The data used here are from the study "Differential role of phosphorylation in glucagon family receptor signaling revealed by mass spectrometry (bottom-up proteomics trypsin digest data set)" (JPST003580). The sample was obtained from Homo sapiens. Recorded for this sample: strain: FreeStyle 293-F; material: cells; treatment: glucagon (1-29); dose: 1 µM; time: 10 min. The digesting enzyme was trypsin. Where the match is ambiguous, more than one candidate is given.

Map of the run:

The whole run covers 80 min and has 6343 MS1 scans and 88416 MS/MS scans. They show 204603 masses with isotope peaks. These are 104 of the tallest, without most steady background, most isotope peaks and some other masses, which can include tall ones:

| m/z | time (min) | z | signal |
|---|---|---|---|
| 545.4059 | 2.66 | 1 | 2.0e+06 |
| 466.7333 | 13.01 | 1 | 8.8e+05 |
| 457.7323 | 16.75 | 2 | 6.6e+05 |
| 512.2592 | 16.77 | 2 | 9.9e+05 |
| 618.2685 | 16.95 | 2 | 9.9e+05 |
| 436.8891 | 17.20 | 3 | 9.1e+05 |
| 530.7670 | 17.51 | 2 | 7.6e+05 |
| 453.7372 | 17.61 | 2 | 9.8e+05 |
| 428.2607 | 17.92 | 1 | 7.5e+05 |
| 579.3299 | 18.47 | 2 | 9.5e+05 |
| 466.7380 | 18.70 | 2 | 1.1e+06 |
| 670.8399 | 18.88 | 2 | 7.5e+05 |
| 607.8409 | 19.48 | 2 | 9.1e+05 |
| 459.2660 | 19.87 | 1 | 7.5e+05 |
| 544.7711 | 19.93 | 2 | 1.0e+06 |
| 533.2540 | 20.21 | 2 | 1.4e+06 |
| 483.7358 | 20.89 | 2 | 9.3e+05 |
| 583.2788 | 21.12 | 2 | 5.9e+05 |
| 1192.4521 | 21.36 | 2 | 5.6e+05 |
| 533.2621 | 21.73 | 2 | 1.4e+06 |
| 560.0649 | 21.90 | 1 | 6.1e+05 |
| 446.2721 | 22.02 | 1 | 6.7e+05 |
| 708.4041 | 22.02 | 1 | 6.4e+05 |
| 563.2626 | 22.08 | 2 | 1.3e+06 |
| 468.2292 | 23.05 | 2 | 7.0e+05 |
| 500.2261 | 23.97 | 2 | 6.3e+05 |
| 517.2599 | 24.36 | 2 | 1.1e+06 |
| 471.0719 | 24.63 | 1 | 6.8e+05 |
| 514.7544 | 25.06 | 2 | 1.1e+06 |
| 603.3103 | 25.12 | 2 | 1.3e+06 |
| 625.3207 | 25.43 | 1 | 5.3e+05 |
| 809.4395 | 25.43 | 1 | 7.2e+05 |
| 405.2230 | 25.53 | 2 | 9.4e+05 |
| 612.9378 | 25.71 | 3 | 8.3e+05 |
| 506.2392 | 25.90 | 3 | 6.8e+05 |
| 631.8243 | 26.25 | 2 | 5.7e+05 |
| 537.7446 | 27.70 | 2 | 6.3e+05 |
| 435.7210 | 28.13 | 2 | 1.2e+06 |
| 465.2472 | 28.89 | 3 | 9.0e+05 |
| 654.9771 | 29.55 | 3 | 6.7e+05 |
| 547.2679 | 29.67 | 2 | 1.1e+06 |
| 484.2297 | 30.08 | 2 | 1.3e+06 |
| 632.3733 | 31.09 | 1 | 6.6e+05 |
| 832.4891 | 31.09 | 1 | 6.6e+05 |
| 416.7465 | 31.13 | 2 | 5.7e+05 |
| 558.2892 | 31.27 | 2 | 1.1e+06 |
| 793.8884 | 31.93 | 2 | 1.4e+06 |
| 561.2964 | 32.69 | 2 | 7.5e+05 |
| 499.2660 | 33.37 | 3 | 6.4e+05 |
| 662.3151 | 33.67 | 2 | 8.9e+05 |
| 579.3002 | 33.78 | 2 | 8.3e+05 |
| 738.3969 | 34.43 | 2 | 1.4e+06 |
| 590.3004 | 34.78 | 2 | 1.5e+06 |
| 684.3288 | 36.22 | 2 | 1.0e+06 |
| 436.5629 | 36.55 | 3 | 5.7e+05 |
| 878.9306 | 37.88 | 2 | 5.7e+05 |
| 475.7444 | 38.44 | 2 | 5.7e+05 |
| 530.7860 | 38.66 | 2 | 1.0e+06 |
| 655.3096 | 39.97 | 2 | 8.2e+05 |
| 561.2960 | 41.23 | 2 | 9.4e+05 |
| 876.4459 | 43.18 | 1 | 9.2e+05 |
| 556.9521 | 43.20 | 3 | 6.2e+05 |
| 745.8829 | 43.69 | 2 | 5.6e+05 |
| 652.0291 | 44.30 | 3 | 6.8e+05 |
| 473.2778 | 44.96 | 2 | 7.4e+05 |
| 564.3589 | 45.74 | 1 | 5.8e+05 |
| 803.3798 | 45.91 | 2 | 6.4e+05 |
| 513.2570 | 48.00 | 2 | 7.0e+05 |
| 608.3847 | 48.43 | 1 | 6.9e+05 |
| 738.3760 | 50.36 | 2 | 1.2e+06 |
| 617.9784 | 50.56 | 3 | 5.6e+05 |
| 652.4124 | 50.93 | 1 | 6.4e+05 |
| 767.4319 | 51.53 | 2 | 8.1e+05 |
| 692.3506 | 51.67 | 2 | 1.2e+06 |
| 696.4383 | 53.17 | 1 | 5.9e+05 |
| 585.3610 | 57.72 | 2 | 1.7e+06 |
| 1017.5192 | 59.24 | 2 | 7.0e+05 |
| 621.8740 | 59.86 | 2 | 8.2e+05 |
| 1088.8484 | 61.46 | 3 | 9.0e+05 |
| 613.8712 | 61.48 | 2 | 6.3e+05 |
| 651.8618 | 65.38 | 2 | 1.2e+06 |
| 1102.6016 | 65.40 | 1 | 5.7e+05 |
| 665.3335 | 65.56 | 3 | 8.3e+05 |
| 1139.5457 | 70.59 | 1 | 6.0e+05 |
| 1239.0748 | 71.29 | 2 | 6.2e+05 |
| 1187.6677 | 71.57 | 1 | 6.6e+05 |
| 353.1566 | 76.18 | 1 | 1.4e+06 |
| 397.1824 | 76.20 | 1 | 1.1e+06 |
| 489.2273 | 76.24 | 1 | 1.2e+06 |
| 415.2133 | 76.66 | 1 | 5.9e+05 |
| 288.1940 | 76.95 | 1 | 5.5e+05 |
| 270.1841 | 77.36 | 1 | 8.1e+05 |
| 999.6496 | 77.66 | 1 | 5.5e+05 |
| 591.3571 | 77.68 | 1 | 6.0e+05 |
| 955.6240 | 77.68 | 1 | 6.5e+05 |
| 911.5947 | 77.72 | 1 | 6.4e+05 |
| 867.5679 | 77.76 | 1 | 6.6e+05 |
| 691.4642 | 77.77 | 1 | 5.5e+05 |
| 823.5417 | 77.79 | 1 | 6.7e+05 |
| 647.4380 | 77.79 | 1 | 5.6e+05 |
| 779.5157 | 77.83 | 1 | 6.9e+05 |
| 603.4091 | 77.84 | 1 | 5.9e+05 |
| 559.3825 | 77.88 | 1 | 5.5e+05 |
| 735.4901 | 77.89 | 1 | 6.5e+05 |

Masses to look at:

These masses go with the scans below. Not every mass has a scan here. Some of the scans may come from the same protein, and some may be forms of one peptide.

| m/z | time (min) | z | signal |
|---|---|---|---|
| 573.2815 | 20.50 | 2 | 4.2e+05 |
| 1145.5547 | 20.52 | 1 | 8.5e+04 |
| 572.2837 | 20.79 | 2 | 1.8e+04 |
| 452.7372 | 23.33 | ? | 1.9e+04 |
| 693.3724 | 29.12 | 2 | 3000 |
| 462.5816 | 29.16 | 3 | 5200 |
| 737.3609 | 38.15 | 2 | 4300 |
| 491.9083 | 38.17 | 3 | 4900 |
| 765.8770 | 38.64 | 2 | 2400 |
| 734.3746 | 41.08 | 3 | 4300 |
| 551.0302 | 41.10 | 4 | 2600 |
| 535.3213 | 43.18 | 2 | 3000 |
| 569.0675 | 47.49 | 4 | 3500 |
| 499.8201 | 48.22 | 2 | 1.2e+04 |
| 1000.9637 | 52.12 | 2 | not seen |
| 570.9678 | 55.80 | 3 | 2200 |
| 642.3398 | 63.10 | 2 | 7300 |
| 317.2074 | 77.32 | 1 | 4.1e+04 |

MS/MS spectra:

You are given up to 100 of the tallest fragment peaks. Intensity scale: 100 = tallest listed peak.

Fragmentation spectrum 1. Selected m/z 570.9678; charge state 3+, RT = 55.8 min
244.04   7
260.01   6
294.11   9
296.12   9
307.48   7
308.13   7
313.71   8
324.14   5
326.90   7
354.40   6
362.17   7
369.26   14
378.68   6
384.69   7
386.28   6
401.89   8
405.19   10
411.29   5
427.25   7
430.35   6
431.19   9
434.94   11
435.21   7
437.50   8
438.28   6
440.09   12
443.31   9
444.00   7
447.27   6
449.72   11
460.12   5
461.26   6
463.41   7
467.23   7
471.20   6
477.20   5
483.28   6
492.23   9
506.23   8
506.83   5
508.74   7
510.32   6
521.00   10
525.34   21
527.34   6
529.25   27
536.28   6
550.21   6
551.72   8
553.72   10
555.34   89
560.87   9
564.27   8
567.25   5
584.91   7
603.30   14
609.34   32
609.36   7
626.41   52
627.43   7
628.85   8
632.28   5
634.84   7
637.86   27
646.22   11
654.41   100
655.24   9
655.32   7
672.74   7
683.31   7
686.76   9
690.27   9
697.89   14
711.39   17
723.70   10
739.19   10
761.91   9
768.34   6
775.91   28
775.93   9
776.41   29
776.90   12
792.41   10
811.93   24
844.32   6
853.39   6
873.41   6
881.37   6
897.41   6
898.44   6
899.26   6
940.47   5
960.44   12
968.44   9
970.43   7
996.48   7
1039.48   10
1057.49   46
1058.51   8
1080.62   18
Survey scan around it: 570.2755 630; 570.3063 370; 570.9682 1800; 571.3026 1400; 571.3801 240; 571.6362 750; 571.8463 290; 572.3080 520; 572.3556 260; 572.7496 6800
Peak labels: 873.41 (y8) | 960.44 (y9) | 1057.49 (y10) | 529.25 (y10^2) | 369.26 (b3) | 555.34 (b4) | 654.41 (b5) | 1080.62 (b9) | 609.34 (b10^2) | 637.86 (b11^2) | 711.39 (b12^2) | 775.91 (b13^2) | 1039.48 (y10-H2O) | 628.85 (b11-H2O^2) | 626.41 (a5) | 467.23 (int. SELH) | 471.20 (int. HGFE) | 564.27 (int. PSELH) | 776.41 (b13^2 M+1)
Best hit: RLVWVPSELHGFEAA
Posterior probability: 0.99
Alternatives: none close

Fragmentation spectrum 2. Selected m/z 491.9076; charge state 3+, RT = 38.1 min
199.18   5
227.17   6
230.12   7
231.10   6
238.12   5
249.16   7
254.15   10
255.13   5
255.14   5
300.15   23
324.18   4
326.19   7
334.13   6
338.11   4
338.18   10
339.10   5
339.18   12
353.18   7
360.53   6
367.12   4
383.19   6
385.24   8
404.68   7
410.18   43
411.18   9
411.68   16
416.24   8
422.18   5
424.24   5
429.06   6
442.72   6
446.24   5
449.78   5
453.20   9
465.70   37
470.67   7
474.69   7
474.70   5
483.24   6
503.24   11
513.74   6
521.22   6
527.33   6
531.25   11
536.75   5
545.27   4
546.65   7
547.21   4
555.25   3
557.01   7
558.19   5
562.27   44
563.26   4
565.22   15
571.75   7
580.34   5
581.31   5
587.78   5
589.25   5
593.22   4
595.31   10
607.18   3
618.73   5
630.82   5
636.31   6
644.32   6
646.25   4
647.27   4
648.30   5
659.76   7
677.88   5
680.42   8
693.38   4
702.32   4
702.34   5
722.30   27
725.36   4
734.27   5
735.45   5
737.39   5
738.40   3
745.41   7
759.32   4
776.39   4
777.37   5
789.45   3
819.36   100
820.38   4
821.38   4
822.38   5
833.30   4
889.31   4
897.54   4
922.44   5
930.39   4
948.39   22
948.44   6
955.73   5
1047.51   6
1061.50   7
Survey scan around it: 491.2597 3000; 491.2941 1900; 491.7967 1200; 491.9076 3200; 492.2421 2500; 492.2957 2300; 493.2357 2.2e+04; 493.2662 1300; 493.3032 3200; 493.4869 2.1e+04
Peak labels: 338.18 (y2) | 238.12 (y3^2) | 562.27 (y4) | 722.30 (y5) | 819.36 (y6) | 410.18 (y6^2) | 948.39 (y7) | 474.70 (y7^2) | 1061.50 (y8) | 531.25 (y8^2) | 587.78 (y9^2) | 644.32 (y10^2) | 300.15 (b3) | 930.39 (y7-H2O) | 465.70 (y7-H2O^2)
Best hit: ADLLLEPC[Carbamidomethyl]SHYR
Posterior probability: 0.99
Alternatives: none close

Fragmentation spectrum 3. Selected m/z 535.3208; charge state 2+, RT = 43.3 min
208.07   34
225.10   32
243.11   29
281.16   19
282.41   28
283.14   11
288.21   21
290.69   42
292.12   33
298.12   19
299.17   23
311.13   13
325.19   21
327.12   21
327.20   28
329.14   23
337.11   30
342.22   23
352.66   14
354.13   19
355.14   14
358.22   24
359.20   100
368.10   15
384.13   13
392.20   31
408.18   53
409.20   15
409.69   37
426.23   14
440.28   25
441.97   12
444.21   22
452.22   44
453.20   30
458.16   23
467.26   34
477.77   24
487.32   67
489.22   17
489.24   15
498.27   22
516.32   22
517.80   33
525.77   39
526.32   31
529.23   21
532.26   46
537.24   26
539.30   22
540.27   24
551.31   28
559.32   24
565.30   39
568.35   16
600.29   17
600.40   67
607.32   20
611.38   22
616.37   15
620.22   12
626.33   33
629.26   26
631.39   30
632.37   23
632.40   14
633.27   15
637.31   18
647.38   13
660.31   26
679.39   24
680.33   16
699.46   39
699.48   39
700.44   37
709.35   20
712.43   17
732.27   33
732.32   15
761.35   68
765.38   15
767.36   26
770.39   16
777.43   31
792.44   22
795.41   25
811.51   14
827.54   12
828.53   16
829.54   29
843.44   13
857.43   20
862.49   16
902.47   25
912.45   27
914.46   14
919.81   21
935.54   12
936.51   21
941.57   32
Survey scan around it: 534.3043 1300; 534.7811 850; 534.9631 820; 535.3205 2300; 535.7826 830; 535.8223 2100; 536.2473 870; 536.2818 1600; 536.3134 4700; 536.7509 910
Peak labels: 487.32 (y4) | 600.40 (y5) | 699.48 (y6) | 827.54 (y7) | 941.57 (y8) | 243.11 (b2) | 225.10 (b2-H2O) | 452.22 (b4-H2O) | 453.20 (b4-NH3) | 565.30 (b5-H2O) | 680.33 (b6-NH3) | 792.44 (b7-H2O) | 526.32 (precursor-H2O^2)
Best hit: QNQVLNLIK
Posterior probability: 0.98
Alternatives: none close

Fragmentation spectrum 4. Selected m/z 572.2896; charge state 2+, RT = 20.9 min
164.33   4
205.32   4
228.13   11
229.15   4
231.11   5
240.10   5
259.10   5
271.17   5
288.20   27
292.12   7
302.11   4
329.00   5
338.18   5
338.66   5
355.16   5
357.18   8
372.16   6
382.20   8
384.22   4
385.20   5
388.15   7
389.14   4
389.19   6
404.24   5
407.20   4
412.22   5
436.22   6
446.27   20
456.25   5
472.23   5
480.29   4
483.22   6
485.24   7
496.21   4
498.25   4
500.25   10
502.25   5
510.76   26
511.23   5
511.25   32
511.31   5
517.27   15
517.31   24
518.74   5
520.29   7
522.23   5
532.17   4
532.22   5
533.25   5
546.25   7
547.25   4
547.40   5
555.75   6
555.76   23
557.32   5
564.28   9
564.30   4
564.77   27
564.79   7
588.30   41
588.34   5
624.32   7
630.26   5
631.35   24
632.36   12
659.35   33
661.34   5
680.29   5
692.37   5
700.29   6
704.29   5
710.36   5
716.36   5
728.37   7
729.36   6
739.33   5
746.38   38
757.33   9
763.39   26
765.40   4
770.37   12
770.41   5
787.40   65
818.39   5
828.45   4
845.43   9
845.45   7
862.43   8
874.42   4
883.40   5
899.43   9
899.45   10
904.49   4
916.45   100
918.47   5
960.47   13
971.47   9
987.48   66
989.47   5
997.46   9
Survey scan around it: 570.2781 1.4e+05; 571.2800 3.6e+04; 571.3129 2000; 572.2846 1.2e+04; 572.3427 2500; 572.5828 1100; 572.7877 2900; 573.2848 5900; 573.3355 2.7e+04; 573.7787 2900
Peak labels: 288.20 (y2) | 517.27 (y4) | 588.30 (y5) | 659.35 (y6) | 787.40 (y7) | 916.45 (y8) | 987.48 (y9) | 228.13 (b2) | 357.18 (b3) | 485.24 (b4) | 271.17 (y2-NH3) | 500.25 (y4-NH3) | 770.37 (y7-NH3) | 385.20 (y7-H2O^2) | 899.43 (y8-NH3)
Best hit: [Carbamidomethyl]-VAEQAANDLR
Posterior probability: 0.85
Alternatives: none close

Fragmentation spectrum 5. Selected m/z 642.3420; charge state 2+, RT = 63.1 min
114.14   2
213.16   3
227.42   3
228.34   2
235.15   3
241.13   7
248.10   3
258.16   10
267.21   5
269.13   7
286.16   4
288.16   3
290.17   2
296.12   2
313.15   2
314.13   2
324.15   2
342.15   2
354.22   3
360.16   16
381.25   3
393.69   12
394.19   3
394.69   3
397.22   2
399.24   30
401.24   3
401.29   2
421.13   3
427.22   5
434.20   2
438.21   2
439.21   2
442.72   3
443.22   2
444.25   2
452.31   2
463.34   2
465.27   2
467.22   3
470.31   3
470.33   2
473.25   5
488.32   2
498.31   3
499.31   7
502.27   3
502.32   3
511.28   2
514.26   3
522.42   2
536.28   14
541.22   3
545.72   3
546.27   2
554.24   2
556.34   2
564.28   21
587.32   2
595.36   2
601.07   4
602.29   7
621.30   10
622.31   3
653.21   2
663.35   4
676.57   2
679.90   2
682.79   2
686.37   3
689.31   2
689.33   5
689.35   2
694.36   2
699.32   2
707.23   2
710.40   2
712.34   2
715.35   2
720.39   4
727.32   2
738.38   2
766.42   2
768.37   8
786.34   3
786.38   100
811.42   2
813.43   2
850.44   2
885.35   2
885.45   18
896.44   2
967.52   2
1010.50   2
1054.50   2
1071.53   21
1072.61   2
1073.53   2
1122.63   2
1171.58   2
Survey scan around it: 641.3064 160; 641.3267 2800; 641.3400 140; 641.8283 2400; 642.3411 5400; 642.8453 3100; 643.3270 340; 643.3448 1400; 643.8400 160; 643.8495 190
Peak labels: 360.16 (y3) | 473.25 (y4) | 602.29 (y5) | 689.33 (y6) | 786.38 (y7) | 393.69 (y7^2) | 885.45 (y8) | 443.22 (y8^2) | 1071.53 (y9) | 213.16 (b2) | 399.24 (b3) | 498.31 (b4) | 595.36 (b5) | 342.15 (y3-H2O) | 768.37 (y7-H2O) | 470.31 (a4) | 286.16 (int. VW) | 427.22 (int. PSEL) | 564.28 (int. PSELH) | 621.30 (int. PSELHG)
Best hit: LVWVPSELHGF
Posterior probability: 0.99
Alternatives: none close

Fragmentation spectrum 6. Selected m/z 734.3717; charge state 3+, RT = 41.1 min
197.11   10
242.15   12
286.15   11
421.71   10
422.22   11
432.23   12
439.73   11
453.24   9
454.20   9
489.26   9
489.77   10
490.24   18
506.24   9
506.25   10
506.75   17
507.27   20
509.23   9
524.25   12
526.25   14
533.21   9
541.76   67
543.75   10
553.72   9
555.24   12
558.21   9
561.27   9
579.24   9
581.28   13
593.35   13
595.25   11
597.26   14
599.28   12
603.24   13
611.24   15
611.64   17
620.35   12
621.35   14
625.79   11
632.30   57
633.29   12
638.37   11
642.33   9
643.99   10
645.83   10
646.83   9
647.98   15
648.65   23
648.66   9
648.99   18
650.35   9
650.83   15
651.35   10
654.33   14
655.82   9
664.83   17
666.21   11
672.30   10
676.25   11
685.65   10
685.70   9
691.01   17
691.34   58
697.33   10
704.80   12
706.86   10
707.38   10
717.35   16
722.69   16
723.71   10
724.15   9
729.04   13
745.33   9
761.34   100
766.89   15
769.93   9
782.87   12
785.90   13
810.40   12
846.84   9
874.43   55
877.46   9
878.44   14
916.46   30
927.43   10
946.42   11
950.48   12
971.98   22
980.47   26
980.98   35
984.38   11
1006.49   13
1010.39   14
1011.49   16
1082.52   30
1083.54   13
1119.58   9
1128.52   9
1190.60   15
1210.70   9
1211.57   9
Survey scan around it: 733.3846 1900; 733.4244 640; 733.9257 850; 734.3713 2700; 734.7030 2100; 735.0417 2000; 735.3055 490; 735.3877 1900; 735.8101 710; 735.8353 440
Peak labels: 432.23 (y4) | 561.27 (y5) | 632.30 (y6) | 761.34 (y7) | 874.43 (y8) | 1011.49 (y9) | 506.25 (y9^2) | 1082.52 (y10) | 541.76 (y10^2) | 1211.57 (y11) | 916.46 (y16^2) | 980.47 (y17^2) | 242.15 (b2) | 507.27 (b4) | 620.35 (b5) | 877.46 (b7) | 1119.58 (b9) | 1190.60 (b10) | 286.15 (y3-NH3) | 654.33 (y12-NH3^2) | 782.87 (y14-NH3^2) | 971.98 (y17-NH3^2) | 489.26 (b4-H2O) | 490.24 (b4-NH3) | 655.82 (b11-NH3^2) | 980.98 (y17^2 M+1)
Best hit: LQQHIQELEAHLEAEEGAR
Posterior probability: 0.99
Alternatives: none close

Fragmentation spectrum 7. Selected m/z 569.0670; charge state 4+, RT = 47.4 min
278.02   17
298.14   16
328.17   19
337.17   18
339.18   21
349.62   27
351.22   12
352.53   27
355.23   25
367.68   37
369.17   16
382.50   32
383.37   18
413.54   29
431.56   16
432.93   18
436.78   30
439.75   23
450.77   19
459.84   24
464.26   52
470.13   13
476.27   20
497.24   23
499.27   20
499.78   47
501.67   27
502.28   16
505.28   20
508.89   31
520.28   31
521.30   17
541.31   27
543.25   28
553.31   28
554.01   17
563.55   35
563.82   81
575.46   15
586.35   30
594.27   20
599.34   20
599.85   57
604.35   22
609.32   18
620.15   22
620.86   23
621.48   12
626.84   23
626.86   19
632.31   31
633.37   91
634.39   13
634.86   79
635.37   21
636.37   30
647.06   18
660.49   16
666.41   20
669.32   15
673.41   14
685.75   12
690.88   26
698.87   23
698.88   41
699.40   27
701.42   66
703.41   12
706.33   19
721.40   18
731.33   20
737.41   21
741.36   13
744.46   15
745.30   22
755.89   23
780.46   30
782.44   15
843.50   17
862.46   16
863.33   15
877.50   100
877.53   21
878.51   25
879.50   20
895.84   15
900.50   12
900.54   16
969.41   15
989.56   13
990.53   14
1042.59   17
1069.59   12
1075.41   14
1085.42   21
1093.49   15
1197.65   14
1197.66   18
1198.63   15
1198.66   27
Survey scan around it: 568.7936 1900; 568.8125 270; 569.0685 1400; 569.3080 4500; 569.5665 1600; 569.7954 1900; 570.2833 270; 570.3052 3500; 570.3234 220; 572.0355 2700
Peak labels: 520.28 (y4) | 633.37 (y5) | 780.46 (y6) | 877.50 (y7) | 862.46 (y16^2) | 900.54 (b9) | 450.77 (b9^2) | 563.82 (b11^2) | 1197.66 (b12) | 599.34 (b12^2) | 634.86 (b13^2) | 698.88 (b14^2) | 502.28 (y4-H2O) | 298.14 (int. PEA) | 369.17 (int. PEAA) | 497.24 (int. PEAAQ) | 505.28 (int. PFLF) | 604.35 (int. PRPGPV) | 1198.66 (b12 M+1)
Best hit: KAPPRPGPVPEAAQPFLFTPR
Posterior probability: 0.90
Alternatives: none close

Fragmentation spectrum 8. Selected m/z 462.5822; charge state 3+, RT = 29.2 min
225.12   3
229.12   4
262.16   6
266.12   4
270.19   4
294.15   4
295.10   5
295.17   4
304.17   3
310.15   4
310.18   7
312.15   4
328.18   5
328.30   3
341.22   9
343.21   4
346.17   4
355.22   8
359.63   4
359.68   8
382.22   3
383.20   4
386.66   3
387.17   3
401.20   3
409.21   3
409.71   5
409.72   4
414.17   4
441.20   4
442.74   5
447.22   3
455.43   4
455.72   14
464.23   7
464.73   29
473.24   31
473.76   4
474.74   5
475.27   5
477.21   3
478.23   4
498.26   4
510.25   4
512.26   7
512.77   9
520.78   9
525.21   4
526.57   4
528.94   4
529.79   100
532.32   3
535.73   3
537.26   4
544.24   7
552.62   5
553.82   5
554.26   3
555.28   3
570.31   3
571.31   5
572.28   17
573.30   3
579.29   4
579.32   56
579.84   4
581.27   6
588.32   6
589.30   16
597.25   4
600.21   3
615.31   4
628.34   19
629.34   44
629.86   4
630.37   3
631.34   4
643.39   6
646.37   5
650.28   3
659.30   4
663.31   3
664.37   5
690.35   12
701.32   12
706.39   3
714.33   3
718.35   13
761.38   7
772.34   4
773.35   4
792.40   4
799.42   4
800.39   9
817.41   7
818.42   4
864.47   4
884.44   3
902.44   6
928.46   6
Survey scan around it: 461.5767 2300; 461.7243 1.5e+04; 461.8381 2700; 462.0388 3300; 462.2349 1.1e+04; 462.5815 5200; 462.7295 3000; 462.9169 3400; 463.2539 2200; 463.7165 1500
Peak labels: 589.30 (y4) | 718.35 (y5) | 359.68 (y5^2) | 817.41 (y6) | 409.21 (y6^2) | 473.24 (y7^2) | 529.79 (y8^2) | 579.32 (y9^2) | 229.12 (b2) | 328.18 (b3) | 572.28 (y4-NH3) | 701.32 (y5-NH3) | 799.42 (y6-H2O) | 800.39 (y6-NH3) | 928.46 (y7-NH3) | 464.23 (y7-H2O^2) | 464.73 (y7-NH3^2) | 520.78 (y8-H2O^2) | 570.31 (y9-H2O^2) | 310.18 (b3-H2O) | 341.22 (int. VLQ) | 544.24 (int. EEER)
Best hit: EVVLQVEEERR
Posterior probability: 0.99
Alternatives: none close

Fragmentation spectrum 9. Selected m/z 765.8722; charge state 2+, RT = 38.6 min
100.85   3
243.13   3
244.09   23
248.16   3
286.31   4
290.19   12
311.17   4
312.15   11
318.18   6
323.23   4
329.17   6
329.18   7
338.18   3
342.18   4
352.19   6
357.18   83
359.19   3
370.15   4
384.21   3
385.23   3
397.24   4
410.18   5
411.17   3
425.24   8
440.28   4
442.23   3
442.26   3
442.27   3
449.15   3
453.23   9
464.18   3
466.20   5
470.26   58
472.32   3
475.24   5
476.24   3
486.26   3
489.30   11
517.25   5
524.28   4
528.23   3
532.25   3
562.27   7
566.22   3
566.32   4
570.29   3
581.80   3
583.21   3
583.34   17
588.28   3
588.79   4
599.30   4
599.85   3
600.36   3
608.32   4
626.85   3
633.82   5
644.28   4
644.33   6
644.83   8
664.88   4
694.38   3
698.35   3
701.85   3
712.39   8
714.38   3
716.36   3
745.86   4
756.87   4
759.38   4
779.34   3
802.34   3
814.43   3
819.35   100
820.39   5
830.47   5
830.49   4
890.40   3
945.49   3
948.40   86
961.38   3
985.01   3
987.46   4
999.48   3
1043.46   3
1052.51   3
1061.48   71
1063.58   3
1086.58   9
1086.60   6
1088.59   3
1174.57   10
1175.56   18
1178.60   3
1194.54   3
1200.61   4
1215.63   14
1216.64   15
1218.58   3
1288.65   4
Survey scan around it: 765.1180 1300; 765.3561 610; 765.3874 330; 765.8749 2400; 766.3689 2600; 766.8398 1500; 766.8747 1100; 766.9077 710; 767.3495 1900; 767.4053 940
Compared with scan 2, this peptide measures about 57.03 Da heavier. Recurring here: scan 2's y2, y4, y6, y6^2, y7, y8 and y10^2. Shifted by that mass: scan 2's b3 to 357.18.
Peak labels: 338.18 (y2) | 475.24 (y3) | 562.27 (y4) | 819.35 (y6) | 410.18 (y6^2) | 948.40 (y7) | 1061.48 (y8) | 1174.57 (y9) | 644.33 (y10^2) | 701.85 (y11^2) | 244.09 (b2) | 357.18 (b3) | 470.26 (b4) | 583.34 (b5) | 712.39 (b6) | 802.34 (y6-NH3) | 1043.46 (y8-H2O) | 694.38 (b6-H2O) | 1175.56 (b10-H2O) | 588.28 (b10-H2O^2) | 329.18 (a3) | 442.27 (a4) | 756.87 (precursor-H2O^2) | 644.83 (y10^2 M+1)
Best hit: [Carbamidomethyl]-ADLLLEPC[Carbamidomethyl]SHYR
Posterior probability: 0.85
Alternatives: none close

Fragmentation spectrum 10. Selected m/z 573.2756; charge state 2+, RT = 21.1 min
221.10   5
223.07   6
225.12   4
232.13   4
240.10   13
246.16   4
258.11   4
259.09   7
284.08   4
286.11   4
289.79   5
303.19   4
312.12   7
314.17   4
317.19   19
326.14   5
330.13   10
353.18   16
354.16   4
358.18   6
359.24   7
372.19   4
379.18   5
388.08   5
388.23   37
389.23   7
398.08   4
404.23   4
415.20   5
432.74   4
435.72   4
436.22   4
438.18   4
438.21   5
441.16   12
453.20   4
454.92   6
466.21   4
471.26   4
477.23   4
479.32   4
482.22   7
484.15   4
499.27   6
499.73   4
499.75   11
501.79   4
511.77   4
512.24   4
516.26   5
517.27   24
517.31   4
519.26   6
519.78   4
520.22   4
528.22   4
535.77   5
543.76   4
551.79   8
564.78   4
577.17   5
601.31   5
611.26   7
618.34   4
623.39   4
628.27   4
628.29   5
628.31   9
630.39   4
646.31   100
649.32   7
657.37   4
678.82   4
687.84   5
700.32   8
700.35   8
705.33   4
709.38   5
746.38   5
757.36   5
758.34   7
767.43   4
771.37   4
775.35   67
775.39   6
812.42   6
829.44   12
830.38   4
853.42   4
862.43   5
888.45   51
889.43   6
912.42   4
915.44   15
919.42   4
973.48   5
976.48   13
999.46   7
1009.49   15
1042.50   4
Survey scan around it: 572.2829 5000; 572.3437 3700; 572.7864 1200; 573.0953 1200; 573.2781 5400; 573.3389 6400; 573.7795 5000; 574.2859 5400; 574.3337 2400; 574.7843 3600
Peak labels: 246.16 (y2) | 317.19 (y3) | 388.23 (y4) | 517.27 (y5) | 646.31 (y6) | 775.35 (y7) | 888.45 (y8) | 258.11 (b2) | 499.27 (y5-H2O) | 628.31 (y6-H2O) | 757.36 (y7-H2O) | 758.34 (y7-NH3) | 379.18 (y7-H2O^2) | 435.72 (y8-H2O^2) | 436.22 (y8-NH3^2) | 999.46 (y9-NH3) | 499.75 (y9-H2O^2) | 240.10 (b2-H2O) | 353.18 (b3-H2O) | 354.16 (b3-NH3) | 482.22 (b4-H2O) | 611.26 (b5-H2O) | 330.13 (int. EEA)
Best hit: EQLEEEAAAR
Posterior probability: 0.99
Alternatives: none close

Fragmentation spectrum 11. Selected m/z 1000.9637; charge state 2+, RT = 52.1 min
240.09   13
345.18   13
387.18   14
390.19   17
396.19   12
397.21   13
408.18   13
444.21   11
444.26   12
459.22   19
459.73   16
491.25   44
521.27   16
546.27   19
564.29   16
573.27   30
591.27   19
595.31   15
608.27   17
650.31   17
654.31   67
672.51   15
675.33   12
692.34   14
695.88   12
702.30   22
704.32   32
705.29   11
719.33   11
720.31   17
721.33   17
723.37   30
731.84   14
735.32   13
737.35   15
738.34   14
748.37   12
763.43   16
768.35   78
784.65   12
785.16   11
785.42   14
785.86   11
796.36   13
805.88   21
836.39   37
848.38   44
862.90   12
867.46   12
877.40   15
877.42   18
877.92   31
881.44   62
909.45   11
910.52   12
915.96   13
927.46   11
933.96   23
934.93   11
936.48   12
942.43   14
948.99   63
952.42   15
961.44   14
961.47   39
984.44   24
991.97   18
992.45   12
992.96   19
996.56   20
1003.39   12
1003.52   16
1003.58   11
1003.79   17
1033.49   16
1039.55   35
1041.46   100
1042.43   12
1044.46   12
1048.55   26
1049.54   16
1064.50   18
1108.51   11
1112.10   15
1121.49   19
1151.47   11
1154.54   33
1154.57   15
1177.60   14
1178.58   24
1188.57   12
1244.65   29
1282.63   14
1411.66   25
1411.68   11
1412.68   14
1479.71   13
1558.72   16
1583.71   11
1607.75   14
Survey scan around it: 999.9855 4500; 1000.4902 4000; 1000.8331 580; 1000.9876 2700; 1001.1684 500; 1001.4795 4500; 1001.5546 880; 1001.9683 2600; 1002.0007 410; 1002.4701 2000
Peak labels: 491.25 (y4) | 654.31 (y5) | 768.35 (y6) | 881.44 (y7) | 1041.46 (y8) | 1154.54 (y9) | 1411.66 (y11) | 1558.72 (y12) | 719.33 (b6) | 573.27 (b5-NH3) | 702.30 (b6-NH3) | 991.97 (precursor-H2O^2) | 992.45 (precursor-NH3^2)
Best hit: QLNSFEQLC[Carbamidomethyl]INYTNEK
Posterior probability: 0.90
Alternatives: none close

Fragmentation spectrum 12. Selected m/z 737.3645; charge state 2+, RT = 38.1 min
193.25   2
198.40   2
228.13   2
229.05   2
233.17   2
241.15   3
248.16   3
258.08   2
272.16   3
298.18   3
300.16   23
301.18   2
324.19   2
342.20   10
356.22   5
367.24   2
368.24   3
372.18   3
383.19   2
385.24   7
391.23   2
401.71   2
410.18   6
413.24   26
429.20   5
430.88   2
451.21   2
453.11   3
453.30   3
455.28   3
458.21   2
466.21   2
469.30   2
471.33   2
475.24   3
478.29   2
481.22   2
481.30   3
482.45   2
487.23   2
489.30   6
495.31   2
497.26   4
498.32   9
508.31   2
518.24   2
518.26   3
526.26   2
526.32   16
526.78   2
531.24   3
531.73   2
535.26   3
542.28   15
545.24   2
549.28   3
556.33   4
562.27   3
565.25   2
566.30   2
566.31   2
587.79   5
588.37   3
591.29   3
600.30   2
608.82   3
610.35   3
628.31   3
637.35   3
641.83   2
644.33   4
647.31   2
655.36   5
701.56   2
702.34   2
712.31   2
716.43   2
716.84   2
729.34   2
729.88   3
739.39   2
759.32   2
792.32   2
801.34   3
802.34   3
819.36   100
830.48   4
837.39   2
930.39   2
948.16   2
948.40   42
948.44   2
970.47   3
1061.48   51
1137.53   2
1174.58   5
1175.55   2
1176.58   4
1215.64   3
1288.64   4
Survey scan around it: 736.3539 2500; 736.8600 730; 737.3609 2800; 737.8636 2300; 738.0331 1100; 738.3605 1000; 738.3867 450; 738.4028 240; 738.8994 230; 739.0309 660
Same neutral mass as scan 2, in a different charge state and at about the same time. The peaks in common include scan 2's y4, y6, y6^2, y7, y8, y8^2, y9^2 and y10^2.
Peak labels: 475.24 (y3) | 562.27 (y4) | 819.36 (y6) | 410.18 (y6^2) | 948.40 (y7) | 1061.48 (y8) | 531.24 (y8^2) | 1174.58 (y9) | 587.79 (y9^2) | 644.33 (y10^2) | 300.16 (b3) | 413.24 (b4) | 526.32 (b5) | 655.36 (b6) | 458.21 (y3-NH3) | 545.24 (y4-NH3) | 801.34 (y6-H2O) | 802.34 (y6-NH3) | 930.39 (y7-H2O) | 508.31 (b5-H2O) | 637.35 (b6-H2O) | 272.16 (a3) | 385.24 (a4) | 498.32 (a5) | 342.20 (int. DLL) | 356.22 (int. LLE) | 455.28 (int. DLLL) | 469.30 (int. LLLE)
Best hit: ADLLLEPC[Carbamidomethyl]SHYR
Posterior probability: 0.99
Alternatives: none close

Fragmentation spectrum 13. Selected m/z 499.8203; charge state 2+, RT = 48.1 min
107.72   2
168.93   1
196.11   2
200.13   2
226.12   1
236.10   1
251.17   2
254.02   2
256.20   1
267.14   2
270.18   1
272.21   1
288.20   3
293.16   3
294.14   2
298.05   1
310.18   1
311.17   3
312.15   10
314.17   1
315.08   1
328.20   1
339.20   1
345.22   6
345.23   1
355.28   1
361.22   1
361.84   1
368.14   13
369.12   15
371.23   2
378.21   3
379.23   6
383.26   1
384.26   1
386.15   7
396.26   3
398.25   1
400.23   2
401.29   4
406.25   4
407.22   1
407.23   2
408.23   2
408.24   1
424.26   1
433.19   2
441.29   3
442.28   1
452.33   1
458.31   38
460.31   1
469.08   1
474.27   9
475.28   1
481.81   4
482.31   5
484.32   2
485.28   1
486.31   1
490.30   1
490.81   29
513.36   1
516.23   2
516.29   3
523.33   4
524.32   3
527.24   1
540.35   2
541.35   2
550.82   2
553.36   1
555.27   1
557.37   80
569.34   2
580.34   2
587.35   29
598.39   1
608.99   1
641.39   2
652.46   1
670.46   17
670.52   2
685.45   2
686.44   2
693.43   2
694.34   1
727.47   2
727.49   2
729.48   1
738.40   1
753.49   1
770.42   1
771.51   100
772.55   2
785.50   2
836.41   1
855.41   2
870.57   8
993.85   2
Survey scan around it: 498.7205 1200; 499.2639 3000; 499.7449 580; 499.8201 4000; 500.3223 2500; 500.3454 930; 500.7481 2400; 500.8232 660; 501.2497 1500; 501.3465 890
Peak labels: 288.20 (y2) | 401.29 (y3) | 458.31 (y4) | 557.37 (y5) | 670.46 (y6) | 771.51 (y7) | 870.57 (y8) | 384.26 (y3-NH3) | 441.29 (y4-NH3) | 540.35 (y5-NH3) | 753.49 (y7-H2O) | 311.17 (b3-H2O) | 312.15 (b3-NH3) | 424.26 (b4-H2O) | 523.33 (b5-H2O) | 580.34 (b6-H2O) | 693.43 (b7-H2O) | 490.81 (precursor-H2O^2) | 270.18 (int. IVG) | 371.23 (int. TIVG) | 383.26 (int. IVGI)
Best hit: QVTIVGIIR
Posterior probability: 0.99
Alternatives: none close

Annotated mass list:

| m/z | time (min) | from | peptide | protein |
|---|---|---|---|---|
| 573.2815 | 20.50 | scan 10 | EQLEEEAAAR | MYH14 |
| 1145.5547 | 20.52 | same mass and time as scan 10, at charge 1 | EQLEEEAAAR | MYH14 |
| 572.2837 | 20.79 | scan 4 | [Carbamidomethyl]-VAEQAANDLR | MYH14 |
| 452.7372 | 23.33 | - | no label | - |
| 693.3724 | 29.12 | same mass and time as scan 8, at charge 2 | EVVLQVEEERR | MYH14 |
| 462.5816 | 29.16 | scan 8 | EVVLQVEEERR | MYH14 |
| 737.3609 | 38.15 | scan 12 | ADLLLEPC[Carbamidomethyl]SHYR | MYH14 |
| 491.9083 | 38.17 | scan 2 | ADLLLEPC[Carbamidomethyl]SHYR | MYH14 |
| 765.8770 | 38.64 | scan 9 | [Carbamidomethyl]-ADLLLEPC[Carbamidomethyl]SHYR | MYH14 |
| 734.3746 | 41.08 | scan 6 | LQQHIQELEAHLEAEEGAR | MYH14 |
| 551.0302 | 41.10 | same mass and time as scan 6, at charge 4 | LQQHIQELEAHLEAEEGAR | MYH14 |
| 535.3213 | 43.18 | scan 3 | QNQVLNLIK | RPA2 |
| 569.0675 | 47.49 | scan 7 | KAPPRPGPVPEAAQPFLFTPR | MYH14 |
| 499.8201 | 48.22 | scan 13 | QVTIVGIIR | RPA2 |
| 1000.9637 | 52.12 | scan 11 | QLNSFEQLC[Carbamidomethyl]INYTNEK | MYH14 |
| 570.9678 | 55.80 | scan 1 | RLVWVPSELHGFEAA | MYH14 |
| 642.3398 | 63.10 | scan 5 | LVWVPSELHGF | MYH14 |
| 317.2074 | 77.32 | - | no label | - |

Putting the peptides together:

- Scans 1, 2, 4, 5, 6, 7, 8, 9, 10, 11 and 12: 9 peptides of Myosin-14 (MYH14, Q7Z406). These scans cover residues 12-32, 54-68, 317-328, 486-501, 965-983, 1367-1376, 1553-1562 and 1870-1880 of its 1995 residues.
- Scans 3 and 13: 2 peptides of Replication protein A 32 kDa subunit (RPA2, P15927). These scans cover residues 73-81 and 209-217 of its 270 residues.